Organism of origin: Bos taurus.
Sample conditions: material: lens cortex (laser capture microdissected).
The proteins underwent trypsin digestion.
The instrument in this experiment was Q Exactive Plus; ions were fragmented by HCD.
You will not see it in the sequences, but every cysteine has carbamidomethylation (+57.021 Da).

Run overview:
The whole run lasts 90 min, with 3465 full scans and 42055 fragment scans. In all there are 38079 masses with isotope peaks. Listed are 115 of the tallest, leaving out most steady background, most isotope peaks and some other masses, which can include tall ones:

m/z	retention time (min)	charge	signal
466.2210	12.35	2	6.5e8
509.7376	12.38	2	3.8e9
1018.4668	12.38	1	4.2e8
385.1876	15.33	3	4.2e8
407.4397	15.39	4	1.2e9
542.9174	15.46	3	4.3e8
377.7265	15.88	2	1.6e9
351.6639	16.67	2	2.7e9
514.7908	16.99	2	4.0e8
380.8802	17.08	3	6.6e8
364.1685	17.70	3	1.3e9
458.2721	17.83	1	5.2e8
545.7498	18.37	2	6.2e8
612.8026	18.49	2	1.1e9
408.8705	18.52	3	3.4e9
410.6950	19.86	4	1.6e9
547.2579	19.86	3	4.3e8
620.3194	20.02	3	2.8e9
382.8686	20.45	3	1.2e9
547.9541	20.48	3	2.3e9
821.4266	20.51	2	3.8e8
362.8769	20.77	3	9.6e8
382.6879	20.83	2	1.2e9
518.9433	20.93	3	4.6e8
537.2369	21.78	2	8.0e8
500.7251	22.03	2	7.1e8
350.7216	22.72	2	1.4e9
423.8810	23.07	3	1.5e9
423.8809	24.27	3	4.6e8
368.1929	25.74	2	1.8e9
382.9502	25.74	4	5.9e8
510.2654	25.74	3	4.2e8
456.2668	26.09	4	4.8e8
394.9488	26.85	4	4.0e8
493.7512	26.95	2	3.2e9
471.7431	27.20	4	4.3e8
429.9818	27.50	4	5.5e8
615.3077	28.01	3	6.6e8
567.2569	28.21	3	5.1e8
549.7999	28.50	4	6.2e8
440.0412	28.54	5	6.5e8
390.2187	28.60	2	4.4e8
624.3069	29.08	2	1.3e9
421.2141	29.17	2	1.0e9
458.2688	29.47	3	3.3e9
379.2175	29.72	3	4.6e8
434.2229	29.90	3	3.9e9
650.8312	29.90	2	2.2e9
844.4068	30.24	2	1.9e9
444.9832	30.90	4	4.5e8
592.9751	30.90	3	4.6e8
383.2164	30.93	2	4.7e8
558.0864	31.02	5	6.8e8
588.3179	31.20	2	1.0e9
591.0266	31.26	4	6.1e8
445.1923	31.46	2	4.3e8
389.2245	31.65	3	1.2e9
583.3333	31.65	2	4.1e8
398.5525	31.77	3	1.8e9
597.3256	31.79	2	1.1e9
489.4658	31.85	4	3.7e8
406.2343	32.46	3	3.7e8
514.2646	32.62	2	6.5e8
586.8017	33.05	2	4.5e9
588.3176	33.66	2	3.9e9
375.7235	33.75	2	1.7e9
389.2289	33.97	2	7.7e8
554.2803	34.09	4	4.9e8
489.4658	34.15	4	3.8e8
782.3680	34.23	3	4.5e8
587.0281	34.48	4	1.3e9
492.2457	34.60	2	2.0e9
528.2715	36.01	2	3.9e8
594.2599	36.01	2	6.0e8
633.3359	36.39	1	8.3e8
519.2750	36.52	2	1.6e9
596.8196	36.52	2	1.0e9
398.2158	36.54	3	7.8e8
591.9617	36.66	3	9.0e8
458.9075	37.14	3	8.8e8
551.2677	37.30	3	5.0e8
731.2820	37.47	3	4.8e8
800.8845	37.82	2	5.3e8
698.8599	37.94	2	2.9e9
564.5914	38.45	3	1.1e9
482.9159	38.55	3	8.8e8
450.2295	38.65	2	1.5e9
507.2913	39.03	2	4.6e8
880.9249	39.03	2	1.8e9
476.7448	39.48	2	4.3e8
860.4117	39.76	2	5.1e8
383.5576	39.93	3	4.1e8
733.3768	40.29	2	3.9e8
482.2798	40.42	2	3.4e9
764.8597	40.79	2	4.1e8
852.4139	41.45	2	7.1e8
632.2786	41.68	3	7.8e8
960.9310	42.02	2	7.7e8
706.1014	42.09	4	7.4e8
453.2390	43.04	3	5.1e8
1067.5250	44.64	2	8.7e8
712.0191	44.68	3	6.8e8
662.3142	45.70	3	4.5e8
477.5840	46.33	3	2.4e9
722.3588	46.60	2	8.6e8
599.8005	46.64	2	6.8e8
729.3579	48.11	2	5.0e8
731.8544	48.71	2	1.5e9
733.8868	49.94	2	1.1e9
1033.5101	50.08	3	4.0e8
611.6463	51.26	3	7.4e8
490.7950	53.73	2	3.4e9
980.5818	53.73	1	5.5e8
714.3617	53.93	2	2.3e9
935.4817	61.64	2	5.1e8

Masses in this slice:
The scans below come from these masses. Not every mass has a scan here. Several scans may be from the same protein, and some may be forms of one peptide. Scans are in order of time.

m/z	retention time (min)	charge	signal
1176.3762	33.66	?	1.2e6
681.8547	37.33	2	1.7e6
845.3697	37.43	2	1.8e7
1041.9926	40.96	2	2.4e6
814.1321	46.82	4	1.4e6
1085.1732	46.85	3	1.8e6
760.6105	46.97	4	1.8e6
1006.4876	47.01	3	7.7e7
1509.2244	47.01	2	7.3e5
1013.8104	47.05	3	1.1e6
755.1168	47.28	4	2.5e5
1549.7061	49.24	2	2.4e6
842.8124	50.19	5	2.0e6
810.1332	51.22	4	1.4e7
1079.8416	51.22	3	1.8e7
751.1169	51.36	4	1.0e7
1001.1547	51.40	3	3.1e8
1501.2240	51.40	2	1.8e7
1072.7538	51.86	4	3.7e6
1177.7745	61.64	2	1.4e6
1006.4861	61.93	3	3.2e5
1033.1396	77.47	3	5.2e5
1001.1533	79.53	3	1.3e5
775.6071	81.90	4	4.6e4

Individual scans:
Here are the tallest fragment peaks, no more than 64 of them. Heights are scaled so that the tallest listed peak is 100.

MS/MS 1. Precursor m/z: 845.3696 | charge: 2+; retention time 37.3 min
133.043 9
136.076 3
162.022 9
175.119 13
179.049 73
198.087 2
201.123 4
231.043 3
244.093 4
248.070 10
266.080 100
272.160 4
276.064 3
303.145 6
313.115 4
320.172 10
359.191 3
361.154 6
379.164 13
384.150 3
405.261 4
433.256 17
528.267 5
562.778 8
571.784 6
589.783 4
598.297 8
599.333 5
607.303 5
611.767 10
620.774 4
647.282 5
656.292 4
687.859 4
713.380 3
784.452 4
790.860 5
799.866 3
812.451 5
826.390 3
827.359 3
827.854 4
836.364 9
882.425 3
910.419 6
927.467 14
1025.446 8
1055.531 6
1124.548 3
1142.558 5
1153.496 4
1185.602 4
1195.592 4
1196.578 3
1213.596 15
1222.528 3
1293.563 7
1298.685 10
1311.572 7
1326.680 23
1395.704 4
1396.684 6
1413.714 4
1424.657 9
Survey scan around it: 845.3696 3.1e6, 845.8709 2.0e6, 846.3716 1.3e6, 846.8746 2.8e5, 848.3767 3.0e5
Ion assignments:
ion	m/z
C(cam) immonium	133.043
Y immonium	136.076
y1	179.049
internal-LS	201.123
internal-DQ	244.093
y2-H2O	248.070
y2	266.080
internal-SAL	272.160
b2-NH3	303.145
b2	320.172
internal-SALS	359.191
y3-H2O	361.154
y3	379.164
a3	405.261
b3	433.256
b9-H3PO4 2+	528.267
b10-H3PO4 2+	571.784
b5-H3PO4	599.333
b11-H3PO4 2+	607.303
b10-H2O 2+	611.767
b10 2+	620.774
y6-H2O	647.282
b11 2+	656.292
b6-H3PO4	713.380
precursor-H2O 2+	836.364
a7	882.425
b7	910.419
b8-H3PO4	927.467
b8	1025.446
b9-H3PO4	1055.531
b10-H3PO4	1142.558
b9	1153.496
b11-H3PO4	1213.596
b10-H2O	1222.528
b11-H2O	1293.563
b11	1311.572
b12-H3PO4	1326.680
b13-H3PO4	1413.714
b12	1424.657
Candidate: YRLPS(+79.97)NVDQSALSC (0.99)
From: Alpha-crystallin A chain (CRYAA, P02470)

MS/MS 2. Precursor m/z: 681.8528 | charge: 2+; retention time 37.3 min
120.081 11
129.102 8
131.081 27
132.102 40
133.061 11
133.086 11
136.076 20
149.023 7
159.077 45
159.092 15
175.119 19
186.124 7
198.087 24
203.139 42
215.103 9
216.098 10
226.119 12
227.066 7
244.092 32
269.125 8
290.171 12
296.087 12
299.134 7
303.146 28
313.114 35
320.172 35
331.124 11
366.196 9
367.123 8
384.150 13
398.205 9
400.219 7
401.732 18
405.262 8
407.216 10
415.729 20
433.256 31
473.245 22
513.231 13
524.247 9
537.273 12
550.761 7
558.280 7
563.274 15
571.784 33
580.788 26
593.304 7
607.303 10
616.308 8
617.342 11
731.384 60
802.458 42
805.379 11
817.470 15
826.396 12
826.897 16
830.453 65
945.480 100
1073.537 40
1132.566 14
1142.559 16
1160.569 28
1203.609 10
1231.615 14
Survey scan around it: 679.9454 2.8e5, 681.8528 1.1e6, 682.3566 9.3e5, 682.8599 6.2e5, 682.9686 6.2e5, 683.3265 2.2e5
Ion assignments:
ion	m/z
internal-SA-CO	131.081
y1	132.102
Y immonium	136.076
internal-SA	159.077
internal-QS-H2O	198.087
y2	203.139
internal-VD	215.103
internal-QS	216.098
internal-DQ	244.092
y3	290.171
internal-PSN	299.134
b2-NH3	303.146
internal-DQS-H2O	313.114
b2	320.172
internal-DQS	331.124
b6 2+	366.196
internal-PSNV	398.205
y4-H2O	400.219
a3	405.262
b7-NH3 2+	407.216
b7 2+	415.729
b3	433.256
b8 2+	473.245
internal-PSNVD	513.231
b9 2+	537.273
b10-H2O 2+	571.784
b10 2+	580.788
b11-H2O 2+	607.303
b11 2+	616.308
b5	617.342
b6	731.384
a7	802.458
b7	830.453
b8	945.480
b9	1073.537
b10-H2O	1142.559
b10	1160.569
a11	1203.609
b11	1231.615
Candidate: YRLPSNVDQSAL (0.99)
From: Alpha-crystallin A chain (CRYAA, P02470)

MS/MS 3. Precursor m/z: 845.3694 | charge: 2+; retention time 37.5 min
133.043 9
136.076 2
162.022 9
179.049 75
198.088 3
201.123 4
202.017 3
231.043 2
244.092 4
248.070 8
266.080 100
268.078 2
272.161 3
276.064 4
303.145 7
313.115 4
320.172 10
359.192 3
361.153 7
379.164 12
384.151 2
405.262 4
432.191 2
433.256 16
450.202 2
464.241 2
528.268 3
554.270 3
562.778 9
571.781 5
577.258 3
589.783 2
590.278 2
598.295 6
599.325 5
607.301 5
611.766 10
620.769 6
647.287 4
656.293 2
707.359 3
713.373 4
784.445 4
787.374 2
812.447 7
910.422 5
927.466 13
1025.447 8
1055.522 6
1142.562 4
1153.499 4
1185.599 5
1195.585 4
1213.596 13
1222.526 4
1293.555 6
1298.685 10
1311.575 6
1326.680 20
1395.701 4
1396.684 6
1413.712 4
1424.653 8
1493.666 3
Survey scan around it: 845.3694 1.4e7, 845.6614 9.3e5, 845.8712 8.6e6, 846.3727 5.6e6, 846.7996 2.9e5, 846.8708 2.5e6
Same precursor as scan 1 and at about the same time. The peaks in common include that scan's b9, b10 2+, b11, b11 2+, b12, y1, y2 and y3.
Ion assignments:
ion	m/z
C(cam) immonium	133.043
Y immonium	136.076
y1	179.049
internal-LS	201.123
internal-DQ	244.092
y2-H2O	248.070
y2	266.080
internal-SAL	272.161
b2-NH3	303.145
b2	320.172
internal-SALS	359.192
y3-H2O	361.153
y3	379.164
a3	405.262
y4-H2O	432.191
b3	433.256
y4	450.202
b8-H3PO4 2+	464.241
b9-H3PO4 2+	528.268
b10-H3PO4 2+	571.781
b9 2+	577.258
b5-H3PO4	599.325
b11-H3PO4 2+	607.301
b10-H2O 2+	611.766
b10 2+	620.769
y6-H2O	647.287
b11 2+	656.293
b13-H3PO4 2+	707.359
b6-H3PO4	713.373
b7-H3PO4	812.447
b7	910.422
b8-H3PO4	927.466
b8	1025.447
b9-H3PO4	1055.522
b10-H3PO4	1142.562
b9	1153.499
b11-H3PO4	1213.596
b10-H2O	1222.526
b11-H2O	1293.555
b11	1311.575
b12-H3PO4	1326.680
b13-H3PO4	1413.712
b12	1424.653
b13-H2O	1493.666
Candidate: YRLPS(+79.97)NVDQSALSC (0.99)
From: Alpha-crystallin A chain (CRYAA, P02470)

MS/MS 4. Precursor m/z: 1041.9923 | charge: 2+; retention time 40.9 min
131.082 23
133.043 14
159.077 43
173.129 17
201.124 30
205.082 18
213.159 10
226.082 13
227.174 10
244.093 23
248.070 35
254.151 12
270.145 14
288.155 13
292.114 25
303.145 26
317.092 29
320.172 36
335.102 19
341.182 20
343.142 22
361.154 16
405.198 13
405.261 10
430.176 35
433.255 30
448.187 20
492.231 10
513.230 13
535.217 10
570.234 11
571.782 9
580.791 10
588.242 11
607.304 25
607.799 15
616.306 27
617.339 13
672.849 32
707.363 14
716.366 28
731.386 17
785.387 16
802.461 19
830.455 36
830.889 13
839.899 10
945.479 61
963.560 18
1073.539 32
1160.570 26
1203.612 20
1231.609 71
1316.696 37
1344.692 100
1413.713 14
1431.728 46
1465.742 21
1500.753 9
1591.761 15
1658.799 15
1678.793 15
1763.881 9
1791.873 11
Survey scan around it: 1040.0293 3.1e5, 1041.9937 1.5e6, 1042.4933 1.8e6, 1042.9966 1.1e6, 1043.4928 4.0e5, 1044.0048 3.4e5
Relative to scan 2, this peptide measures about 720.28 Da heavier. The peaks in common include scan 2's b6, b7, b8, b9, b10, b10 2+, b11 and b11 2+.
Ion assignments:
ion	m/z
internal-SA-CO	131.082
C(cam) immonium	133.043
internal-SA	159.077
internal-LS-CO	173.129
internal-LS	201.124
y2	205.082
internal-DQ	244.093
internal-SC	248.070
internal-SLS-H2O	270.145
internal-SLS	288.155
y3	292.114
b2-NH3	303.145
internal-SCS-H2O	317.092
b2	320.172
internal-SCS	335.102
internal-LSC-H2O	343.142
internal-LSC	361.154
y4	405.198
a3	405.261
b3	433.255
internal-LSCS	448.187
y5	492.231
internal-PSNVD	513.230
b10-H2O 2+	571.782
b10 2+	580.791
b11-H2O 2+	607.304
b11-NH3 2+	607.799
b11 2+	616.306
b5	617.339
b12 2+	672.849
b13-H2O 2+	707.363
b13 2+	716.366
b6	731.386
a7	802.461
b7	830.455
b15-H2O 2+	830.889
b15 2+	839.899
b8	945.479
b9	1073.539
b10	1160.570
a11	1203.612
b11	1231.609
a12	1316.696
b12	1344.692
b13-H2O	1413.713
b13	1431.728
b14	1591.761
b15	1678.793
a16	1763.881
b16	1791.873
Candidate: YRLPSNVDQSALSCSLSAD (0.99)
From: Alpha-crystallin A chain (CRYAA, P02470)

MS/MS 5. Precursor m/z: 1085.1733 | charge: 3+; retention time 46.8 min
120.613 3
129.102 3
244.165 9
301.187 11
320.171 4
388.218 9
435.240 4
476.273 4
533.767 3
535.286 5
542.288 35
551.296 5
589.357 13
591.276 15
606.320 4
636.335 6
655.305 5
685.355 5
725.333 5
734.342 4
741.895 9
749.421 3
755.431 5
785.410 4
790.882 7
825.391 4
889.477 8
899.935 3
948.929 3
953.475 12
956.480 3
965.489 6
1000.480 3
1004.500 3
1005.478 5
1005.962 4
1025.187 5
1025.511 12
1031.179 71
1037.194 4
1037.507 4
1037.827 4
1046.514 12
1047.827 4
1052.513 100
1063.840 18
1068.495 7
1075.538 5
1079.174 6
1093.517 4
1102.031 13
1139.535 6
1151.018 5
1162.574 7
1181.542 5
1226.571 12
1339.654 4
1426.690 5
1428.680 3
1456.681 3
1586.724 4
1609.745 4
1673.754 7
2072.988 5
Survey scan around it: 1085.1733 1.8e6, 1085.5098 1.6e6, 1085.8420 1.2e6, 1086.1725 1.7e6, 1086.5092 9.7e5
Ion assignments:
ion	m/z
y1-H2O	129.102
y2	244.165
y3	301.187
b2	320.171
y4	388.218
b7-H3PO4 2+	435.240
b3	476.273
b8 2+	533.767
y5	535.286
b9-H3PO4 2+	542.288
b4	589.357
b9 2+	591.276
b10-H3PO4 2+	606.320
y6	636.335
b10 2+	655.305
b12-H3PO4 2+	685.355
b12-H2O 2+	725.333
b12 2+	734.342
b13-H3PO4 2+	741.895
y7	749.421
b6-H3PO4	755.431
b14-H3PO4 2+	785.410
b13 2+	790.882
b14-H2O 2+	825.391
y9-CH4SO	889.477
b16-H2O 2+	948.929
y9	953.475
b17-H3PO4 2+	965.489
y10-CH4SO	1004.500
b17-NH3 2+	1005.962
precursor-H3PO4 3+	1052.513
precursor-CH4SO 3+	1063.840
y10	1068.495
y11-CH4SO	1075.538
precursor-H2O 3+	1079.174
b19 2+	1093.517
b20-H3PO4 2+	1102.031
y11	1139.535
b20 2+	1151.018
y12-CH4SO	1162.574
b9	1181.542
y12	1226.571
y13	1339.654
y14	1426.690
b27-H3PO4 2+	1456.681
y15	1586.724
y16-CH4SO	1609.745
y16	1673.754
Candidate: RYRLPS(+79.97)NVDQSALSCSLSADGM(+15.99)LTFSGPK (0.98)
From: Alpha-crystallin A chain (CRYAA, P02470)

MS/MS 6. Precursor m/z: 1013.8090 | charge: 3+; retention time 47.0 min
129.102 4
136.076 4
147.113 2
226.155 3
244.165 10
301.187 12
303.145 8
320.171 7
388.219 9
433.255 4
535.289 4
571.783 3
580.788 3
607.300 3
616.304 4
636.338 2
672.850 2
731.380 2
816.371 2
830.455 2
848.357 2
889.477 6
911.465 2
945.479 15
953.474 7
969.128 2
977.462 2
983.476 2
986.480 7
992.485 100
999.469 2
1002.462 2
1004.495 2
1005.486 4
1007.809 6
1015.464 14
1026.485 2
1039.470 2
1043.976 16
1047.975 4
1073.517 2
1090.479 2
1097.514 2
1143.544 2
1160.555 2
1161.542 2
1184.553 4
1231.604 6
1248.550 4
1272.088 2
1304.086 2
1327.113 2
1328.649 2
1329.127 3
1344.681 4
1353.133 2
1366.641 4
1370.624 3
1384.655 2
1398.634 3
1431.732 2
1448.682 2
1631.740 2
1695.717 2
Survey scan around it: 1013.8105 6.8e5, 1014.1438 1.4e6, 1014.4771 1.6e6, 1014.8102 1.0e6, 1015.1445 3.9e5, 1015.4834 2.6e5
Compared with scan 5, this peptide measures about 214.09 Da lighter. Recurring here: that scan's y2, y3, y4, y5, y6 and y9. Shifted by that mass, divided by the ion's charge: scan 5's b20 2+ to 1043.976 (b19 2+ here).
Ion assignments:
ion	m/z
y1-H2O	129.102
Y immonium	136.076
y1	147.113
y2-H2O	226.155
y2	244.165
y3	301.187
b2-NH3	303.145
b2	320.171
y4	388.219
b3	433.255
y5	535.289
b10-H2O 2+	571.783
b10 2+	580.788
b11-H2O 2+	607.300
b11 2+	616.304
y6	636.338
b12 2+	672.850
b6	731.380
y16-CH4SO 2+	816.371
b7	830.455
y16 2+	848.357
y9-CH4SO	889.477
b8	945.479
y9	953.474
precursor-H2O 3+	1007.809
y10-CH4SO	1026.485
y20-NH3 2+	1039.470
b19 2+	1043.976
y20 2+	1047.975
y10	1090.479
b10-NH3	1143.544
b10	1160.555
y12-CH4SO	1184.553
b11	1231.604
y12	1248.550
y25-CH4SO 2+	1272.088
y25 2+	1304.086
b12	1344.681
b26 2+	1398.634
b13	1431.732
y14	1448.682
y16-CH4SO	1631.740
y16	1695.717
Candidate: YRLPSNVDQSALSCSLSADGM(+15.99)LTFSGPK + a sodium ion in place of a proton (+21.982 Da) (site open) (0.90)
From: Alpha-crystallin A chain (CRYAA, P02470)

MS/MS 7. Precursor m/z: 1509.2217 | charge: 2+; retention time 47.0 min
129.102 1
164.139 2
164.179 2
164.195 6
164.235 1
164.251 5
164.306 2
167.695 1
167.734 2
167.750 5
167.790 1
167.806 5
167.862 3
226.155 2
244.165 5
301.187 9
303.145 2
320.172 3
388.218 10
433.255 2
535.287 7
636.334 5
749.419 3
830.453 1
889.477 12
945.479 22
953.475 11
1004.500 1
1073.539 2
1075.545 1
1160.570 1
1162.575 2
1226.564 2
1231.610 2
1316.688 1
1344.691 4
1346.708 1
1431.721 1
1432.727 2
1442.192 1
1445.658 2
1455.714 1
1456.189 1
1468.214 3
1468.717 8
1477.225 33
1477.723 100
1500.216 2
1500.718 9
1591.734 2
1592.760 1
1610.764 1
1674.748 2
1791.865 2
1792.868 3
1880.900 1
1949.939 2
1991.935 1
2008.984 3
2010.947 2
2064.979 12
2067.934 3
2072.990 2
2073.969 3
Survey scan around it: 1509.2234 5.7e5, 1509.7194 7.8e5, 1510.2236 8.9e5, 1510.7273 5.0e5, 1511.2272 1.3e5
Compared with scan 6, the neutral mass is about 21.98 Da lighter. The peaks in common include scan 6's b12, b13, y2, y3, y4, y5, y6 and y9. Moved by the same mass: that scan's y12 to 1226.564.
Ion assignments:
ion	m/z
y1-H2O	129.102
y2-H2O	226.155
y2	244.165
y3	301.187
b2-NH3	303.145
b2	320.172
y4	388.218
b3	433.255
y5	535.287
y6	636.334
y7	749.419
b7	830.453
y9-CH4SO	889.477
b8	945.479
y9	953.475
y10-CH4SO	1004.500
b9	1073.539
y11-CH4SO	1075.545
b10	1160.570
y12-CH4SO	1162.575
y12	1226.564
b11	1231.610
a12	1316.688
b12	1344.691
b13	1431.721
b13 iso1	1432.727
precursor-CH4SO 2+	1477.225
precursor-CH4SO 2+ iso1	1477.723
precursor-H2O 2+	1500.216
precursor-NH3 2+	1500.718
b16	1791.865
b16 iso1	1792.868
y19-CH4SO	1880.900
b18	1949.939
b19	2064.979
Candidate: YRLPSNVDQSALSCSLSADGM(+15.99)LTFSGPK (0.99)
From: Alpha-crystallin A chain (CRYAA, P02470)

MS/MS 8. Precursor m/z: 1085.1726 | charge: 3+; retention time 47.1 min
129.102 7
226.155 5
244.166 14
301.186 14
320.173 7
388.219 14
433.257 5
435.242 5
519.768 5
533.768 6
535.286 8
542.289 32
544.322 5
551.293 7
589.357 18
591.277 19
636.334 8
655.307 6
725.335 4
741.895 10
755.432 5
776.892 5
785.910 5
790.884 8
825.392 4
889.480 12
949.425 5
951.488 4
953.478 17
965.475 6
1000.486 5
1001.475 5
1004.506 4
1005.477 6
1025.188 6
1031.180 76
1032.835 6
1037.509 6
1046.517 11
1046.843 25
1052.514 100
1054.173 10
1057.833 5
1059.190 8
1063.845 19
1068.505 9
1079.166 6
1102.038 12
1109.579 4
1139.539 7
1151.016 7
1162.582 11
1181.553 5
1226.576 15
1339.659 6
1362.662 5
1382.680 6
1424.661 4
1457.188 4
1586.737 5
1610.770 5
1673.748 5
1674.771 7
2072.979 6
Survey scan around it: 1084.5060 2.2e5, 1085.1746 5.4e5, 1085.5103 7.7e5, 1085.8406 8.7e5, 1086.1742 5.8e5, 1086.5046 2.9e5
Same precursor as scan 5 and at about the same time. The peaks in common include that scan's y6, y9, y10, y11, y12, y13, y15 and y16.
Ion assignments:
ion	m/z
y1-H2O	129.102
y2-H2O	226.155
y2	244.166
y3	301.186
b2	320.173
y4	388.219
internal-YRL	433.257
b7-H3PO4 2+	435.242
b8 2+	533.768
y5	535.286
b9-H3PO4 2+	542.289
b4	589.357
b9 2+	591.277
y6	636.334
b10 2+	655.307
b12-H2O 2+	725.335
b13-H3PO4 2+	741.895
b6-H3PO4	755.432
b13 2+	790.884
b14-H2O 2+	825.392
y9-CH4SO	889.480
y9	953.478
b17-H3PO4 2+	965.475
y10-CH4SO	1004.506
b17-H2O 2+	1005.477
precursor-H3PO4 3+	1052.514
precursor-CH4SO 3+	1063.845
y10	1068.505
precursor-H2O 3+	1079.166
b20-H3PO4 2+	1102.038
y11	1139.539
b20 2+	1151.016
y12-CH4SO	1162.582
b9	1181.553
y12	1226.576
y13	1339.659
b25-H2O 2+	1424.661
y15	1586.737
y16	1673.748
y20	2072.979
Candidate: RYRLPS(+79.97)NVDQSALSCSLSADGM(+15.99)LTFSGPK (0.95)
From: Alpha-crystallin A chain (CRYAA, P02470)

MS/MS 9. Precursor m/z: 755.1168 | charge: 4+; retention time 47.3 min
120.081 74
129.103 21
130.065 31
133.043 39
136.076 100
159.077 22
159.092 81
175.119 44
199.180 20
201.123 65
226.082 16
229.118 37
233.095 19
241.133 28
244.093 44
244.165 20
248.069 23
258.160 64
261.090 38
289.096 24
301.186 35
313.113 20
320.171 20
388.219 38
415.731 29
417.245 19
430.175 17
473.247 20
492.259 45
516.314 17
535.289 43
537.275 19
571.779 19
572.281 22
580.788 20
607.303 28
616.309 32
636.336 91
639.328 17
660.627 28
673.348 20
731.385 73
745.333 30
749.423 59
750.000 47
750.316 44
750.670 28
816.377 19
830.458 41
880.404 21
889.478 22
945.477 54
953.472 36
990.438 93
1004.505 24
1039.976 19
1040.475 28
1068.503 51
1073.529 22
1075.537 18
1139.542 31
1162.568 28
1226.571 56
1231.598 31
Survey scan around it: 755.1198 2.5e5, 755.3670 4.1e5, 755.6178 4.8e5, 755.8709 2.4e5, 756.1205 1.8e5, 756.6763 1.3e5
Same neutral mass as scan 7, at another charge and at about the same time. Recurring here: that scan's y2, y3, y4, y5, y6, y7, y9 and y12.
Ion assignments:
ion	m/z
F immonium	120.081
y1-H2O	129.103
C(cam) immonium	133.043
Y immonium	136.076
internal-SA	159.077
internal-LS	201.123
internal-DQ	244.093
y2	244.165
internal-SC	248.069
y3	301.186
b2	320.171
y4	388.219
b7 2+	415.731
b8 2+	473.247
y5	535.289
b9 2+	537.275
b10-H2O 2+	571.779
b10-NH3 2+	572.281
b10 2+	580.788
b11-H2O 2+	607.303
b11 2+	616.309
y6	636.336
b6	731.385
y7	749.423
b7	830.458
y9-CH4SO	889.478
b8	945.477
y9	953.472
y10-CH4SO	1004.505
y10	1068.503
b9	1073.529
y11-CH4SO	1075.537
y11	1139.542
y12-CH4SO	1162.568
y12	1226.571
b11	1231.598
Candidate: YRLPSNVDQSALSCSLSADGM(+15.99)LTFSGPK (0.99)
From: Alpha-crystallin A chain (CRYAA, P02470)

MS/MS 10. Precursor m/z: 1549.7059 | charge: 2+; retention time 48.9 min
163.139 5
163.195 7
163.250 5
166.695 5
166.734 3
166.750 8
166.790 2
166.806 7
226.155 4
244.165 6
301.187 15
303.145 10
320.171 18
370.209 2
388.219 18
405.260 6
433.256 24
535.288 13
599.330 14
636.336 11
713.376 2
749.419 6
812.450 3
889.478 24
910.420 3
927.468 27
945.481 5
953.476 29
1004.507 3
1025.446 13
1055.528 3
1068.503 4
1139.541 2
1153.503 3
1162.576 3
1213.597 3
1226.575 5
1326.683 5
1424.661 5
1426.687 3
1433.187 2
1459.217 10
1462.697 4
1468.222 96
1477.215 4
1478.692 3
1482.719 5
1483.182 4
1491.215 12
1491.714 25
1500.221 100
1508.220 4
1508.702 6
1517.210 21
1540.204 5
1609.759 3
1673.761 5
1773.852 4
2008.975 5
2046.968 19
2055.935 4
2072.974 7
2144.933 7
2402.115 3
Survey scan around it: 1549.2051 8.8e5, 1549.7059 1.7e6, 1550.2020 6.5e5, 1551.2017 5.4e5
Ion assignments:
ion	m/z
y2-H2O	226.155
y2	244.165
y3	301.187
b2-NH3	303.145
b2	320.171
y4-H2O	370.209
y4	388.219
a3	405.260
b3	433.256
y5	535.288
b5-H3PO4	599.330
y6	636.336
b6-H3PO4	713.376
y7	749.419
y9-CH4SO	889.478
b7	910.420
b8-H3PO4	927.468
y9	953.476
y10-CH4SO	1004.507
b8	1025.446
b9-H3PO4	1055.528
y10	1068.503
y11	1139.541
b9	1153.503
y12-CH4SO	1162.576
b11-H3PO4	1213.597
y12	1226.575
b12-H3PO4	1326.683
b12	1424.661
y14	1426.687
precursor-H3PO4 2+	1500.221
precursor-CH4SO 2+	1517.210
precursor-H2O 2+	1540.204
y16-CH4SO	1609.759
y16	1673.761
b16-H3PO4	1773.852
y20-CH4SO	2008.975
b19-H3PO4	2046.968
y20-NH3	2055.935
y20	2072.974
b19	2144.933
Candidate: YRLPS(+79.97)NVDQSALSCSLSADGM(+15.99)LTFSGPK with an M+1 precursor (0.99)
From: Alpha-crystallin A chain (CRYAA, P02470)

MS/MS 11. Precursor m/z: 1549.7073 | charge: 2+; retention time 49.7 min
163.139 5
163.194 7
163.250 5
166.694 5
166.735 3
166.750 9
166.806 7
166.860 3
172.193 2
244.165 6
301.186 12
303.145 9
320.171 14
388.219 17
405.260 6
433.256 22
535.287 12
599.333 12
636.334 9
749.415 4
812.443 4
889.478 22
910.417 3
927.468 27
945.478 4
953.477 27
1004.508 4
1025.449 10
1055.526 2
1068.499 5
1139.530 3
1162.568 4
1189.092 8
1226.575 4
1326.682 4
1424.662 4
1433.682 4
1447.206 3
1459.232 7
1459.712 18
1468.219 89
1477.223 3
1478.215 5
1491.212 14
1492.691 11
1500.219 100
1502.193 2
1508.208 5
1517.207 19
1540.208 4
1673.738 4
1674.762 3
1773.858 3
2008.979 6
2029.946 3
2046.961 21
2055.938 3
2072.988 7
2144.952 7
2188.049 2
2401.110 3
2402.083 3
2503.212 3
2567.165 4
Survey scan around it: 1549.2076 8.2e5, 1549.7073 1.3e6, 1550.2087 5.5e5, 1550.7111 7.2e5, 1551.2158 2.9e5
Ion assignments:
ion	m/z
y2	244.165
y3	301.186
b2-NH3	303.145
b2	320.171
y4	388.219
a3	405.260
b3	433.256
y5	535.287
b5-H3PO4	599.333
y6	636.334
y7	749.415
b7-H3PO4	812.443
y9-CH4SO	889.478
b7	910.417
b8-H3PO4	927.468
y9	953.477
y10-CH4SO	1004.508
b8	1025.449
b9-H3PO4	1055.526
y10	1068.499
y11	1139.530
y12-CH4SO	1162.568
y12	1226.575
b12-H3PO4	1326.682
b12	1424.662
precursor-H3PO4 2+	1500.219
precursor-CH4SO 2+	1517.207
precursor-H2O 2+	1540.208
y16	1673.738
b16-H3PO4	1773.858
b19-H3PO4	2046.961
y20-NH3	2055.938
y20	2072.988
b19	2144.952
y23	2401.110
y25-H3PO4	2567.165
Candidate: YRLPS(+79.97)NVDQSALSCSLSADGM(+15.99)LTFSGPK with an M+1 precursor (0.99)
From: Alpha-crystallin A chain (CRYAA, P02470)

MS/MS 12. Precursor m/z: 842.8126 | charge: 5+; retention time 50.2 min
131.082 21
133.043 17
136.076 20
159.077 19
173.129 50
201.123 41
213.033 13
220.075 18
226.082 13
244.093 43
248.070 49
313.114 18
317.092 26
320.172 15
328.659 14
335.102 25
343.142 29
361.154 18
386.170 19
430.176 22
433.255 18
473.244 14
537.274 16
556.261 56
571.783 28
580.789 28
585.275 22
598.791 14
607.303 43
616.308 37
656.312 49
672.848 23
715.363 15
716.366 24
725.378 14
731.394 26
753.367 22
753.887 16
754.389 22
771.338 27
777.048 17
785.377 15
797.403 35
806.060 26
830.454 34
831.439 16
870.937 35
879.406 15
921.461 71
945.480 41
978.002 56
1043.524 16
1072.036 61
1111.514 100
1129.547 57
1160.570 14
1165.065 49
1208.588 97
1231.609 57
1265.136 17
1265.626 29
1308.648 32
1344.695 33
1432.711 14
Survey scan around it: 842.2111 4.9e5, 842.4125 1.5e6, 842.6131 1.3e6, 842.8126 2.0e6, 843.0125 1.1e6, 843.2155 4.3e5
Ion assignments:
ion	m/z
internal-SA-CO	131.082
C(cam) immonium	133.043
Y immonium	136.076
internal-SA	159.077
internal-LS-CO	173.129
internal-LS	201.123
internal-SC-CO	220.075
internal-DQ	244.093
internal-SC	248.070
internal-SCS-H2O	317.092
b2	320.172
y6 2+	328.659
internal-SCS	335.102
internal-LSC-H2O	343.142
internal-LSC	361.154
y7 2+	386.170
b3	433.255
b8 2+	473.244
b9 2+	537.274
y11 2+	556.261
b10-H2O 2+	571.783
b10 2+	580.789
y5	585.275
b11-H2O 2+	607.303
b11 2+	616.308
y6	656.312
b12 2+	672.848
b13 2+	716.366
y14 2+	725.378
y22 3+	753.367
y15 2+	753.887
y15 2+ iso1	754.389
y7	771.338
y23 3+	777.048
y16 2+	797.403
y24 3+	806.060
b7	830.454
y17 2+	870.937
y18 2+	921.461
b8	945.480
y19 2+	978.002
y20 2+	1043.524
y21 2+	1072.036
y11	1111.514
y22 2+	1129.547
b10	1160.570
y23 2+	1165.065
y24 2+	1208.588
b11	1231.609
y25 2+	1265.136
y26 2+	1308.648
b12	1344.695
y14-NH3	1432.711
Candidate: YRLPSNVDQSALSCSLSADGMLTFSGPKIPSGVDAGHSER with an M+3 precursor (0.99)
From: Alpha-crystallin A chain (CRYAA, P02470)

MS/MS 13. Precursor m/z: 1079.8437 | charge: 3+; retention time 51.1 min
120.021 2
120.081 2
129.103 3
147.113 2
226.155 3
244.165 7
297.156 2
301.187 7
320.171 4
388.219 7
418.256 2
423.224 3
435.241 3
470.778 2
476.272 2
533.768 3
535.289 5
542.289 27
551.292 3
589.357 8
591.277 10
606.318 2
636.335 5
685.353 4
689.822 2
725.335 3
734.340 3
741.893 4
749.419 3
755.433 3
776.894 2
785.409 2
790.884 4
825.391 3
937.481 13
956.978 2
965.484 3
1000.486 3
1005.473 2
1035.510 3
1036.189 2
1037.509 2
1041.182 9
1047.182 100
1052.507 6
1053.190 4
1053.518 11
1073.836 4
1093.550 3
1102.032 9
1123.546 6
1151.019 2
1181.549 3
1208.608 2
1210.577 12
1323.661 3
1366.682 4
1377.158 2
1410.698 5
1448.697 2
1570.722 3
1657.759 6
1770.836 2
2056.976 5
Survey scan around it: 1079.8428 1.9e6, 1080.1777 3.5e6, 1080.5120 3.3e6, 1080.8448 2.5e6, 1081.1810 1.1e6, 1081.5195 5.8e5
Against scan 8, this peptide measures about 15.99 Da lighter. The peaks in common include that scan's b9 2+, b13 2+, b20 2+, y2, y3, y4, y5 and y6. Shifted by that mass: that scan's y9 to 937.481, y10 to 1052.507, y11 to 1123.546, y12 to 1210.577, y13 to 1323.661.
Ion assignments:
ion	m/z
F immonium	120.081
y1-H2O	129.103
y1	147.113
y2-H2O	226.155
y2	244.165
y3	301.187
b2	320.171
y4	388.219
b7-H3PO4 2+	435.241
b3	476.272
b8 2+	533.768
y5	535.289
b9-H3PO4 2+	542.289
b4	589.357
b9 2+	591.277
b10-H3PO4 2+	606.318
y6	636.335
b12-H3PO4 2+	685.353
b11-H2O 2+	689.822
b12-H2O 2+	725.335
b12 2+	734.340
b13-H3PO4 2+	741.893
y7	749.419
b6-H3PO4	755.433
b14-H3PO4 2+	785.409
b13 2+	790.884
b14-H2O 2+	825.391
y9	937.481
b17-H3PO4 2+	965.484
b17-H2O 2+	1005.473
precursor-H3PO4 3+	1047.182
y10	1052.507
precursor-H2O 3+	1073.836
b20-H3PO4 2+	1102.032
y11	1123.546
b20 2+	1151.019
b9	1181.549
y12	1210.577
y13	1323.661
y14	1410.698
b27-H3PO4 2+	1448.697
y15	1570.722
y16	1657.759
y17	1770.836
y20	2056.976
Candidate: RYRLPS(+79.97)NVDQSALSCSLSADGMLTFSGPK (0.95)
From: Alpha-crystallin A chain (CRYAA, P02470)

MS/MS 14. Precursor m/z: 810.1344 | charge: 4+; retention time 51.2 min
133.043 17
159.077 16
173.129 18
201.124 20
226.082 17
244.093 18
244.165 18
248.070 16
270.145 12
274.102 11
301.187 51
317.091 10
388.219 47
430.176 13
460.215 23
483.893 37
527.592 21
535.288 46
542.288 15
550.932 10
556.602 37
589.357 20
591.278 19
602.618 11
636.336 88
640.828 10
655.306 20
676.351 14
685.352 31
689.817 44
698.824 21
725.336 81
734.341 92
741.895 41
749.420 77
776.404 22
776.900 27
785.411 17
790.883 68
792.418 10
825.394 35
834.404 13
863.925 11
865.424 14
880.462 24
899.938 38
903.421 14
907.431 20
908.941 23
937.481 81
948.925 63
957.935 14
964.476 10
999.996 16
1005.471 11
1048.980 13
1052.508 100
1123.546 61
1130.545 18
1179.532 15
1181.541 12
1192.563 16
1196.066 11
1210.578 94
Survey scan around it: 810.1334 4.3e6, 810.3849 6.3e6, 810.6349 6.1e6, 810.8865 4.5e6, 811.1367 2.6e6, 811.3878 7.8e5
Same neutral mass as scan 13, at another charge and at about the same time. Shared peaks include that scan's y4, y5, y6, y7, y9, y10, y11 and y12.
Ion assignments:
ion	m/z
C(cam) immonium	133.043
internal-SA	159.077
internal-LS-CO	173.129
internal-LS	201.124
internal-DQ	244.093
y2	244.165
internal-SC	248.070
internal-SAD	274.102
y3	301.187
y4	388.219
b13 3+	527.592
y5	535.288
b9-H3PO4 2+	542.288
b14 3+	556.602
b4	589.357
b9 2+	591.278
y6	636.336
b10 2+	655.306
b12-H3PO4 2+	685.352
b11-H2O 2+	689.817
b11 2+	698.824
b12-H2O 2+	725.336
b12 2+	734.341
b13-H3PO4 2+	741.895
y7	749.420
b14-H3PO4 2+	785.411
b13 2+	790.883
b14-H2O 2+	825.394
b14 2+	834.404
b15-H3PO4 2+	865.424
y8	880.462
b16-H3PO4 2+	908.941
y9	937.481
b16-H2O 2+	948.925
b16 2+	957.935
b17-H2O 2+	1005.471
b18-H2O 2+	1048.980
y10	1052.508
y11	1123.546
b21-H3PO4 2+	1130.545
b21 2+	1179.532
b9	1181.541
y12-H2O	1192.563
b22-H3PO4 2+	1196.066
y12	1210.578
Candidate: RYRLPS(+79.97)NVDQSALSCSLSADGMLTFSGPK (0.95)
From: Alpha-crystallin A chain (CRYAA, P02470)

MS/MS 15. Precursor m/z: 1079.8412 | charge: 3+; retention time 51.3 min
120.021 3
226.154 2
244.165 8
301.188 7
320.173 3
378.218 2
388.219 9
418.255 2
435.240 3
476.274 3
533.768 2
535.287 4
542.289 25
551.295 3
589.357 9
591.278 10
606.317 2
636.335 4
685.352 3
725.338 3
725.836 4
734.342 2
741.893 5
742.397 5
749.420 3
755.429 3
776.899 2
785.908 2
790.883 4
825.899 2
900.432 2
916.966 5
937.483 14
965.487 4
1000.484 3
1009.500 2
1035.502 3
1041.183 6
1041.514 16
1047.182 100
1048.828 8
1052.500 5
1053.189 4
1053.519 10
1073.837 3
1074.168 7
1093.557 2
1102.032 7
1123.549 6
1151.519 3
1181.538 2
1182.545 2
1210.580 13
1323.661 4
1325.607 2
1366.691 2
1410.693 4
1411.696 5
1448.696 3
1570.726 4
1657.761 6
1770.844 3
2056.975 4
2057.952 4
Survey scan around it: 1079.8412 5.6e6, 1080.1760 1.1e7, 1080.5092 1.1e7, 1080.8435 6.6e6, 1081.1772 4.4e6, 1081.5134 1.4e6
Same neutral mass as scan 14, at another charge and at about the same time. The peaks in common include scan 14's y4, y5, y6, y7, y9, y10, y11 and y12.
Ion assignments:
ion	m/z
y2-H2O	226.154
y2	244.165
y3	301.188
b2	320.173
b6-H3PO4 2+	378.218
y4	388.219
b7-H3PO4 2+	435.240
b3	476.274
b8 2+	533.768
y5	535.287
b9-H3PO4 2+	542.289
b4	589.357
b9 2+	591.278
b10-H3PO4 2+	606.317
y6	636.335
b12-H3PO4 2+	685.352
b12-H2O 2+	725.338
b12-H2O 2+ iso1	725.836
b12 2+	734.342
b13-H3PO4 2+	741.893
b13-H3PO4 2+ iso1	742.397
y7	749.420
b6-H3PO4	755.429
b13 2+	790.883
y9	937.483
b17-H3PO4 2+	965.487
precursor-H3PO4 3+	1047.182
y10	1052.500
precursor-H2O 3+	1073.837
precursor-NH3 3+	1074.168
b20-H3PO4 2+	1102.032
y11	1123.549
b9	1181.538
b9 iso1	1182.545
y12	1210.580
y13	1323.661
y14	1410.693
y14 iso1	1411.696
b27-H3PO4 2+	1448.696
y15	1570.726
y16	1657.761
y17	1770.844
y20	2056.975
Candidate: RYRLPS(+79.97)NVDQSALSCSLSADGMLTFSGPK (0.98)
From: Alpha-crystallin A chain (CRYAA, P02470)

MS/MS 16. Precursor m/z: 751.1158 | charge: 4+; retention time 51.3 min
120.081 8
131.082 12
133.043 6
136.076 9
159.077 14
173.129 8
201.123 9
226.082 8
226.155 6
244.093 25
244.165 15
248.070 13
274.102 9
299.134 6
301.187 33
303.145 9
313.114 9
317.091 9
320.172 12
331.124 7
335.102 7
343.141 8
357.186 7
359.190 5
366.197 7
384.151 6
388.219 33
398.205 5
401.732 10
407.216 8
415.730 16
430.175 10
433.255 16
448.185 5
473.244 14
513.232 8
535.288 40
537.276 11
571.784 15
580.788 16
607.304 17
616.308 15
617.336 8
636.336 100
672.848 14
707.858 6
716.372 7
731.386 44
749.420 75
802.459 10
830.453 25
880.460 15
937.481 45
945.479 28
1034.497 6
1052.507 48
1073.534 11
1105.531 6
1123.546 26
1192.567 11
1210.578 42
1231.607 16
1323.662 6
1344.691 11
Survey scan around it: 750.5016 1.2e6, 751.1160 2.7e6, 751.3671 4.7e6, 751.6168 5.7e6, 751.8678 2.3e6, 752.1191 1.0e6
Against scan 7, this peptide measures about 15.99 Da lighter. Recurring here: scan 7's b11, b12, y2, y3, y4, y5, y6 and y7. Shifted by that mass: that scan's y9 to 937.481, y12 to 1210.578.
Ion assignments:
ion	m/z
F immonium	120.081
internal-SA-CO	131.082
C(cam) immonium	133.043
Y immonium	136.076
internal-SA	159.077
internal-LS-CO	173.129
internal-LS	201.123
y2-H2O	226.155
internal-DQ	244.093
y2	244.165
internal-SC	248.070
internal-SAD	274.102
internal-PSN	299.134
y3	301.187
b2-NH3	303.145
internal-DQS-H2O	313.114
internal-SCS-H2O	317.091
b2	320.172
internal-DQS	331.124
internal-SCS	335.102
internal-SALS	359.190
b6 2+	366.197
y4	388.219
internal-PSNV	398.205
b7-NH3 2+	407.216
b7 2+	415.730
b3	433.255
internal-LSCS	448.185
b8 2+	473.244
internal-PSNVD	513.232
y5	535.288
b9 2+	537.276
b10-H2O 2+	571.784
b10 2+	580.788
b11-H2O 2+	607.304
b11 2+	616.308
b5	617.336
y6	636.336
b12 2+	672.848
b13-NH3 2+	707.858
b13 2+	716.372
b6	731.386
y7	749.420
a7	802.459
b7	830.453
y8	880.460
y9	937.481
b8	945.479
y10-H2O	1034.497
y10	1052.507
b9	1073.534
y11-H2O	1105.531
y11	1123.546
y12-H2O	1192.567
y12	1210.578
b11	1231.607
y13	1323.662
b12	1344.691
Candidate: YRLPSNVDQSALSCSLSADGMLTFSGPK (0.99)
From: Alpha-crystallin A chain (CRYAA, P02470)

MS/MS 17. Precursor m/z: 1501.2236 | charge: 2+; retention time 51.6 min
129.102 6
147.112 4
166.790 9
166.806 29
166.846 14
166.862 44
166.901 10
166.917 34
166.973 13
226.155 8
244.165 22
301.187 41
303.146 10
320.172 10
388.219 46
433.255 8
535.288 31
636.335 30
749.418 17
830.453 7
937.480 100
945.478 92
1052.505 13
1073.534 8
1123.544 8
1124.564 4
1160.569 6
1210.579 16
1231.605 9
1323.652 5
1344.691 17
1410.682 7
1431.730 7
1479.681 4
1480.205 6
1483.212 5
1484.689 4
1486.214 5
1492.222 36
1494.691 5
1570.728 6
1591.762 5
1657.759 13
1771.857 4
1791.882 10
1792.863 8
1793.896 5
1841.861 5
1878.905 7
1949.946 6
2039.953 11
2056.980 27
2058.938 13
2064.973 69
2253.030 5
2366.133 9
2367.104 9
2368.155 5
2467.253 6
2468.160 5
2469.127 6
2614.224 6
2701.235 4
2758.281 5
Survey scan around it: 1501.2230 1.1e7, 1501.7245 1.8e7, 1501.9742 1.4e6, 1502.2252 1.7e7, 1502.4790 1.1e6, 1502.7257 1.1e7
The same neutral mass as scan 16, in a different charge state and at about the same time. The peaks in common include scan 16's y5, y6, y7, y9, y10, y11, y12 and y13.
Ion assignments:
ion	m/z
y1-H2O	129.102
y1	147.112
y2-H2O	226.155
y2	244.165
y3	301.187
b2-NH3	303.146
b2	320.172
y4	388.219
b3	433.255
y5	535.288
y6	636.335
y7	749.418
b7	830.453
y9	937.480
b8	945.478
y10	1052.505
b9	1073.534
y11	1123.544
b10	1160.569
y12	1210.579
b11	1231.605
y13	1323.652
b12	1344.691
y14	1410.682
b13	1431.730
precursor-H2O 2+	1492.222
y15	1570.728
b14	1591.762
y16	1657.759
b16	1791.882
y18	1841.861
b17	1878.905
b18	1949.946
y20-NH3	2039.953
y20	2056.980
b19	2064.973
b21	2253.030
b22	2366.133
y23-H2O	2367.104
b24	2614.224
b25	2701.235
b26	2758.281
Candidate: YRLPSNVDQSALSCSLSADGMLTFSGPK (0.99)
From: Alpha-crystallin A chain (CRYAA, P02470)

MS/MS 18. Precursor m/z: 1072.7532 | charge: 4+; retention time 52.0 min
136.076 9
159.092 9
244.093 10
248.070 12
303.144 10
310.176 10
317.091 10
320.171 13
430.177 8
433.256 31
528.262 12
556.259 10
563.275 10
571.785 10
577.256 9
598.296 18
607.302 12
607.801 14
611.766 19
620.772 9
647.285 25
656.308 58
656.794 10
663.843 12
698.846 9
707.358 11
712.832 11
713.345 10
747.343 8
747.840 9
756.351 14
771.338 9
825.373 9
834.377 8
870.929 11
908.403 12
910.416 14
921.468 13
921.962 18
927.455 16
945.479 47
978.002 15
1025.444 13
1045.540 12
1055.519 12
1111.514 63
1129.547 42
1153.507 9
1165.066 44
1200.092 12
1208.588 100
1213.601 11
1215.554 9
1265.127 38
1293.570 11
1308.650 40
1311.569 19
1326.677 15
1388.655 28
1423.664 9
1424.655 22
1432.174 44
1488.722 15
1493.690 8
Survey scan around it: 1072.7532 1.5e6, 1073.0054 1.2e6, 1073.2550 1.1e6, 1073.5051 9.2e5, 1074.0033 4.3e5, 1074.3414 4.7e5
Ion assignments:
ion	m/z
Y immonium	136.076
internal-DQ	244.093
internal-SC	248.070
b2-NH3	303.144
b2	320.171
b3	433.256
y11 2+	556.259
b10-H3PO4 2+	571.785
b9 2+	577.256
b11-H3PO4 2+	607.302
b11-H3PO4 2+ iso1	607.801
b10-H2O 2+	611.766
b10 2+	620.772
b11-H2O 2+	647.285
y6	656.308
b12-H3PO4 2+	663.843
b13-H3PO4 2+	707.358
b12 2+	712.832
b13-H2O 2+	747.343
b13-NH3 2+	747.840
b13 2+	756.351
y7	771.338
y17 2+	870.929
b7	910.416
y18 2+	921.468
y18 2+ iso1	921.962
y19 2+	978.002
b8	1025.444
b9-H3PO4	1055.519
y11	1111.514
y22 2+	1129.547
b9	1153.507
y23 2+	1165.066
y24 2+	1208.588
b11-H3PO4	1213.601
y25 2+	1265.127
b11-H2O	1293.570
y26 2+	1308.650
b11	1311.569
b12-H3PO4	1326.677
y27 2+	1388.655
y28-NH3 2+	1423.664
b12	1424.655
y28 2+	1432.174
y29 2+	1488.722
b13-H2O	1493.690
Candidate: YRLPS(+79.97)NVDQSALSCSLSADGMLTFSGPKIPSGVDAGHSER with an M+1 precursor (0.99)
From: Alpha-crystallin A chain (CRYAA, P02470)

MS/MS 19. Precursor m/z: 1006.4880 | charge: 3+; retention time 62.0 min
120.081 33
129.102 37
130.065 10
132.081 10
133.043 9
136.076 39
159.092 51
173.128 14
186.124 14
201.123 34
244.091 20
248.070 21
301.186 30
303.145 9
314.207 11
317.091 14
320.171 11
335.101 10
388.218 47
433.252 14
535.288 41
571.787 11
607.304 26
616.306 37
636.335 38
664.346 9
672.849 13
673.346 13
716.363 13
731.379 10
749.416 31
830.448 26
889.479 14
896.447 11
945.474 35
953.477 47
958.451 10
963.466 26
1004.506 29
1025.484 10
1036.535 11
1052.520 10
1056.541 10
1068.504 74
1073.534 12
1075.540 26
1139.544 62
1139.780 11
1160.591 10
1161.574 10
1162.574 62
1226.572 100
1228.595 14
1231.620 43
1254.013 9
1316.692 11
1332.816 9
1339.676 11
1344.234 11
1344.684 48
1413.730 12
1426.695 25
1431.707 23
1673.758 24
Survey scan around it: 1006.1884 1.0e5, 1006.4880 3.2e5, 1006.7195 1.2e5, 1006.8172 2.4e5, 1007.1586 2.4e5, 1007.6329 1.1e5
Same neutral mass as scan 9, at another charge, but 15 min later. Shared peaks include that scan's y4, y5, y6, y7, y9, y10, y11 and y12.
Ion assignments:
ion	m/z
F immonium	120.081
y1-H2O	129.102
C(cam) immonium	133.043
Y immonium	136.076
internal-LS-CO	173.128
internal-LS	201.123
internal-DQ	244.091
internal-SC	248.070
y3	301.186
b2-NH3	303.145
internal-SCS-H2O	317.091
b2	320.171
internal-SCS	335.101
y4	388.218
b3	433.252
y5	535.288
b10-H2O 2+	571.787
b11-H2O 2+	607.304
b11 2+	616.306
y6	636.335
b12-NH3 2+	664.346
b12 2+	672.849
b12 2+ iso1	673.346
b13 2+	716.363
b6	731.379
y7	749.416
b7	830.448
y9-CH4SO	889.479
y8	896.447
b8	945.474
y9	953.477
y10-CH4SO	1004.506
y10	1068.504
b9	1073.534
y11-CH4SO	1075.540
y11	1139.544
b10	1160.591
y12-CH4SO	1162.574
y12	1226.572
b11	1231.620
a12	1316.692
y13	1339.676
b12	1344.684
b13-H2O	1413.730
y14	1426.695
b13	1431.707
y16	1673.758
Candidate: YRLPSNVDQSALSCSLSADGM(+15.99)LTFSGPK (0.99)
From: Alpha-crystallin A chain (CRYAA, P02470)

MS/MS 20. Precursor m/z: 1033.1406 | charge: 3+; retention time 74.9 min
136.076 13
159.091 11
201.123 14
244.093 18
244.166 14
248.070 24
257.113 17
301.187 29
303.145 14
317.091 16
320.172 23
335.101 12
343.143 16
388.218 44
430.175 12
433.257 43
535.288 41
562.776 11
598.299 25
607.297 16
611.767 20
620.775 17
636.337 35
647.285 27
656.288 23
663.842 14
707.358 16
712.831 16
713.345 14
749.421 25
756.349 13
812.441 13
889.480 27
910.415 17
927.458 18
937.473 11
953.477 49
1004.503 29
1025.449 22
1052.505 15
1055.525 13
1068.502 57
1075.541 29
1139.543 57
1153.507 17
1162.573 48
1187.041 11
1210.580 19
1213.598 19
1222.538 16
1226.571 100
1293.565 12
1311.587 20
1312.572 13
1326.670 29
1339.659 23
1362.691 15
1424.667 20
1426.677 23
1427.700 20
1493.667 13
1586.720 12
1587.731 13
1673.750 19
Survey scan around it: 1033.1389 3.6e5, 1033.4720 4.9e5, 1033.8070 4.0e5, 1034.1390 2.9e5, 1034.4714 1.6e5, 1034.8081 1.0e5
Compared with scan 19, this peptide measures about 79.96 Da heavier. Recurring here: that scan's y7, y9, y10, y11, y12, y13, y14 and y16. Moved by the same mass, divided by the ion's charge: scan 19's b7 to 910.415, b8 to 1025.449, b9 to 1153.507, b11 to 1311.587, b11 2+ to 656.288.
Ion assignments:
ion	m/z
Y immonium	136.076
internal-LS	201.123
internal-DQ	244.093
y2	244.166
internal-SC	248.070
y3	301.187
b2-NH3	303.145
internal-SCS-H2O	317.091
b2	320.172
internal-SCS	335.101
y4	388.218
b3	433.257
y5	535.288
b11-H3PO4 2+	607.297
b10-H2O 2+	611.767
b10 2+	620.775
y6	636.337
b11-H2O 2+	647.285
b11 2+	656.288
b12-H3PO4 2+	663.842
b13-H3PO4 2+	707.358
b12 2+	712.831
y7	749.421
b13 2+	756.349
b7-H3PO4	812.441
y9-CH4SO	889.480
b7	910.415
b8-H3PO4	927.458
y9	953.477
y10-CH4SO	1004.503
b8	1025.449
b20-H3PO4 2+	1052.505
b9-H3PO4	1055.525
y10	1068.502
y11-CH4SO	1075.541
y11	1139.543
b9	1153.507
y12-CH4SO	1162.573
b11-H3PO4	1213.598
b10-H2O	1222.538
y12	1226.571
b11-H2O	1293.565
b11	1311.587
b12-H3PO4	1326.670
y13	1339.659
y14-CH4SO	1362.691
b12	1424.667
y14	1426.677
b13-H2O	1493.667
y15	1586.720
y15 iso1	1587.731
y16	1673.750
Candidate: YRLPS(+79.97)NVDQSALSCSLSADGM(+15.99)LTFSGPK (0.99)
From: Alpha-crystallin A chain (CRYAA, P02470)

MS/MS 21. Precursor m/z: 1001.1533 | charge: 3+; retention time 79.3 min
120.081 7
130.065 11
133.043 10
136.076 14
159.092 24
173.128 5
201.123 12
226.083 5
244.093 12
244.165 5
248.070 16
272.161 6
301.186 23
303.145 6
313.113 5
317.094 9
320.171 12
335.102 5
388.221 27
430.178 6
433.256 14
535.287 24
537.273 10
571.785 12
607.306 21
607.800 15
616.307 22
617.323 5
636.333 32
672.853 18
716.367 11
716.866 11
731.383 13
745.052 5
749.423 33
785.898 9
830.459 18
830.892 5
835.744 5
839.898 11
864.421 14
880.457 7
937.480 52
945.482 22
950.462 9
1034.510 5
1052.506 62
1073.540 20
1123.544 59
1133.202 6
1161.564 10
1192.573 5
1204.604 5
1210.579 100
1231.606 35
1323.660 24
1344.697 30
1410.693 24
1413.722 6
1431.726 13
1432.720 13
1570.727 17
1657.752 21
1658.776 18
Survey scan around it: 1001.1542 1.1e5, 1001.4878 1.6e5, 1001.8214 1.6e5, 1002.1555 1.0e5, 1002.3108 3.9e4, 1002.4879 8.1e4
The same neutral mass as scan 16, in a different charge state, but 28 min later. Shared peaks include scan 16's y6, y7, y8, y9, y10, y11, y12 and y13.
Ion assignments:
ion	m/z
F immonium	120.081
C(cam) immonium	133.043
Y immonium	136.076
internal-LS-CO	173.128
internal-LS	201.123
internal-DQ	244.093
y2	244.165
internal-SC	248.070
internal-SAL	272.161
y3	301.186
b2-NH3	303.145
internal-SCS-H2O	317.094
b2	320.171
internal-SCS	335.102
y4	388.221
b3	433.256
y5	535.287
b9 2+	537.273
b10-H2O 2+	571.785
b11-H2O 2+	607.306
b11-NH3 2+	607.800
b11 2+	616.307
y6	636.333
b12 2+	672.853
b13 2+	716.367
b13 2+ iso1	716.866
b6	731.383
y7	749.423
b7	830.459
b15-H2O 2+	830.892
b15 2+	839.898
y8	880.457
y9	937.480
b8	945.482
y10-H2O	1034.510
y10	1052.506
b9	1073.540
y11	1123.544
y12-H2O	1192.573
y12	1210.579
b11	1231.606
y13	1323.660
b12	1344.697
y14	1410.693
b13-H2O	1413.722
b13	1431.726
b13 iso1	1432.720
y15	1570.727
y16	1657.752
Candidate: YRLPSNVDQSALSCSLSADGMLTFSGPK (0.99)
From: Alpha-crystallin A chain (CRYAA, P02470)

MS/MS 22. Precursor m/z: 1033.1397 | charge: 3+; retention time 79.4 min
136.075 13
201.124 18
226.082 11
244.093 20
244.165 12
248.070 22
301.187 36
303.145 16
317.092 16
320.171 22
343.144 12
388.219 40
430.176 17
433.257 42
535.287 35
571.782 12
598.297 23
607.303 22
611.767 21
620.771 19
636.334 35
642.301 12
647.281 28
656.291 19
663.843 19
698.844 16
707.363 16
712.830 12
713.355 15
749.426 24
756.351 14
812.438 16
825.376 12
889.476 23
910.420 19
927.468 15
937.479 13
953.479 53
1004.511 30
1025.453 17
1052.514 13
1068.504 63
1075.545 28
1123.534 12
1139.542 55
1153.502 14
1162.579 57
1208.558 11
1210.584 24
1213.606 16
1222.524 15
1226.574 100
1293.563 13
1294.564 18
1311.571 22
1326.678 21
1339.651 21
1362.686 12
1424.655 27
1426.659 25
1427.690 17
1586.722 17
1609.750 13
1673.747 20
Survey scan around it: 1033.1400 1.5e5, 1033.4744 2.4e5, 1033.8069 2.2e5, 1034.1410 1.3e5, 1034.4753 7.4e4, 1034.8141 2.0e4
Same precursor as scan 20, but 4 min later. Recurring here: scan 20's y7, y9, y10, y11, y12, y13, y15 and y16.
Ion assignments:
ion	m/z
Y immonium	136.075
internal-LS	201.124
internal-DQ	244.093
y2	244.165
internal-SC	248.070
y3	301.187
b2-NH3	303.145
b2	320.171
y4	388.219
b3	433.257
y5	535.287
b10-H3PO4 2+	571.782
b11-H3PO4 2+	607.303
b10-H2O 2+	611.767
b10 2+	620.771
y6	636.334
b11-H2O 2+	647.281
b11 2+	656.291
b12-H3PO4 2+	663.843
b13-H3PO4 2+	707.363
b12 2+	712.830
y7	749.426
b13 2+	756.351
b7-H3PO4	812.438
y9-CH4SO	889.476
b7	910.420
b8-H3PO4	927.468
y9	953.479
y10-CH4SO	1004.511
b8	1025.453
y10	1068.504
y11-CH4SO	1075.545
y11	1139.542
b9	1153.502
y12-CH4SO	1162.579
y12-H2O	1208.558
b11-H3PO4	1213.606
b10-H2O	1222.524
y12	1226.574
b11-H2O	1293.563
b11-H2O iso1	1294.564
b11	1311.571
b12-H3PO4	1326.678
y13	1339.651
y14-CH4SO	1362.686
b12	1424.655
y15	1586.722
y16-CH4SO	1609.750
y16	1673.747
Candidate: YRLPS(+79.97)NVDQSALSCSLSADGM(+15.99)LTFSGPK (0.99)
From: Alpha-crystallin A chain (CRYAA, P02470)

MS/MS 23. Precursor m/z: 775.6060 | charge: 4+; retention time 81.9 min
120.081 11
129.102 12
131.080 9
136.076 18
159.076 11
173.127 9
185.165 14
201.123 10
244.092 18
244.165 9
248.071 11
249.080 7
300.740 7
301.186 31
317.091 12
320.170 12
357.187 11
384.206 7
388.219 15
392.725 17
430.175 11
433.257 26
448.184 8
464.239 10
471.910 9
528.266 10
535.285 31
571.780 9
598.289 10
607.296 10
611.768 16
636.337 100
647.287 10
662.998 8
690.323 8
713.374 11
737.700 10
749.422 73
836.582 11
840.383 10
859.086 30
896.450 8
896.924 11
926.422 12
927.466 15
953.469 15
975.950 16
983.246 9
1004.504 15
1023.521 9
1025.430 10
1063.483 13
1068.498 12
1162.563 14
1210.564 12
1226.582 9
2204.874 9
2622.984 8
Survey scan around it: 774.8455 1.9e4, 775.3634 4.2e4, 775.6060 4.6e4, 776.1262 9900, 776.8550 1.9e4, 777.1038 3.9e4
Ion assignments:
ion	m/z
F immonium	120.081
y1-H2O	129.102
internal-SA-CO	131.080
Y immonium	136.076
internal-SA	159.076
internal-LS-CO	173.127
internal-LS	201.123
internal-DQ	244.092
y2	244.165
internal-SC	248.071
y3	301.186
b2	320.170
b6-H3PO4 2+	357.187
y4	388.219
b3	433.257
internal-LSCS	448.184
b8-H3PO4 2+	464.239
b9-H3PO4 2+	528.266
y5	535.285
b10-H3PO4 2+	571.780
b11-H3PO4 2+	607.296
b10-H2O 2+	611.768
y6	636.337
b11-H2O 2+	647.287
b6-H3PO4	713.374
y7	749.422
y8	896.450
b8-H3PO4	927.466
y9	953.469
y10-CH4SO	1004.504
b8	1025.430
y10	1068.498
y12-CH4SO	1162.563
y12	1226.582
Candidate: YRLPS(+79.97)NVDQSALSCSLSADGM(+15.99)LTFSGPK with an M+2 precursor (0.99)
From: Alpha-crystallin A chain (CRYAA, P02470)

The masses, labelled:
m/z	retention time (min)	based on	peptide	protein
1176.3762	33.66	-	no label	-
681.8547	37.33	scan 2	YRLPSNVDQSAL	CRYAA
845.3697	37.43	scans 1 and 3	YRLPS(+79.97)NVDQSALSC	CRYAA
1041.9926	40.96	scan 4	YRLPSNVDQSALSCSLSAD	CRYAA
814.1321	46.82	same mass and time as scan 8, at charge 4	RYRLPS(+79.97)NVDQSALSCSLSADGM(+15.99)LTFSGPK	CRYAA
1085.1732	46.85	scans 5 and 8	RYRLPS(+79.97)NVDQSALSCSLSADGM(+15.99)LTFSGPK	CRYAA
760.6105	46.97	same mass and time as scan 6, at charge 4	YRLPSNVDQSALSCSLSADGM(+15.99)LTFSGPK plus a sodium ion in place of a proton (+21.982 Da), site not determined	CRYAA
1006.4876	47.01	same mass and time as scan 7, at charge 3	YRLPSNVDQSALSCSLSADGM(+15.99)LTFSGPK	CRYAA
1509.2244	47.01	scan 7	YRLPSNVDQSALSCSLSADGM(+15.99)LTFSGPK	CRYAA
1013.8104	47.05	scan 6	YRLPSNVDQSALSCSLSADGM(+15.99)LTFSGPK with a sodium ion in place of a proton (+21.982 Da); the site is not settled	CRYAA
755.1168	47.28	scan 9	YRLPSNVDQSALSCSLSADGM(+15.99)LTFSGPK	CRYAA
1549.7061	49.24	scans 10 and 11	YRLPS(+79.97)NVDQSALSCSLSADGM(+15.99)LTFSGPK with an M+1 precursor	CRYAA
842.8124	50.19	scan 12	YRLPSNVDQSALSCSLSADGMLTFSGPKIPSGVDAGHSER with an M+3 precursor	CRYAA
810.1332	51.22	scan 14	RYRLPS(+79.97)NVDQSALSCSLSADGMLTFSGPK	CRYAA
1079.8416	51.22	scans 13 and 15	RYRLPS(+79.97)NVDQSALSCSLSADGMLTFSGPK	CRYAA
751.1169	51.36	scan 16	YRLPSNVDQSALSCSLSADGMLTFSGPK	CRYAA
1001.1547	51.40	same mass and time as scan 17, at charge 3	YRLPSNVDQSALSCSLSADGMLTFSGPK	CRYAA
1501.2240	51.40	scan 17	YRLPSNVDQSALSCSLSADGMLTFSGPK	CRYAA
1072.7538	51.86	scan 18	YRLPS(+79.97)NVDQSALSCSLSADGMLTFSGPKIPSGVDAGHSER with an M+1 precursor	CRYAA
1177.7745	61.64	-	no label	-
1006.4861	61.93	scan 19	YRLPSNVDQSALSCSLSADGM(+15.99)LTFSGPK	CRYAA
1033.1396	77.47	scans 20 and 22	YRLPS(+79.97)NVDQSALSCSLSADGM(+15.99)LTFSGPK	CRYAA
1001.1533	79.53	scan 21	YRLPSNVDQSALSCSLSADGMLTFSGPK	CRYAA
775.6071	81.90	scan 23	YRLPS(+79.97)NVDQSALSCSLSADGM(+15.99)LTFSGPK with an M+2 precursor	CRYAA

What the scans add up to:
- Scans 1, 2, 3, 4, 5, 6, 7, 8, 9, 10, 11, 12, 13, 14, 15, 16, 17, 18, 19, 20, 21, 22 and 23: 6 peptides of Alpha-crystallin A chain (CRYAA, P02470). These scans cover residues 117-157 of its 173 residues.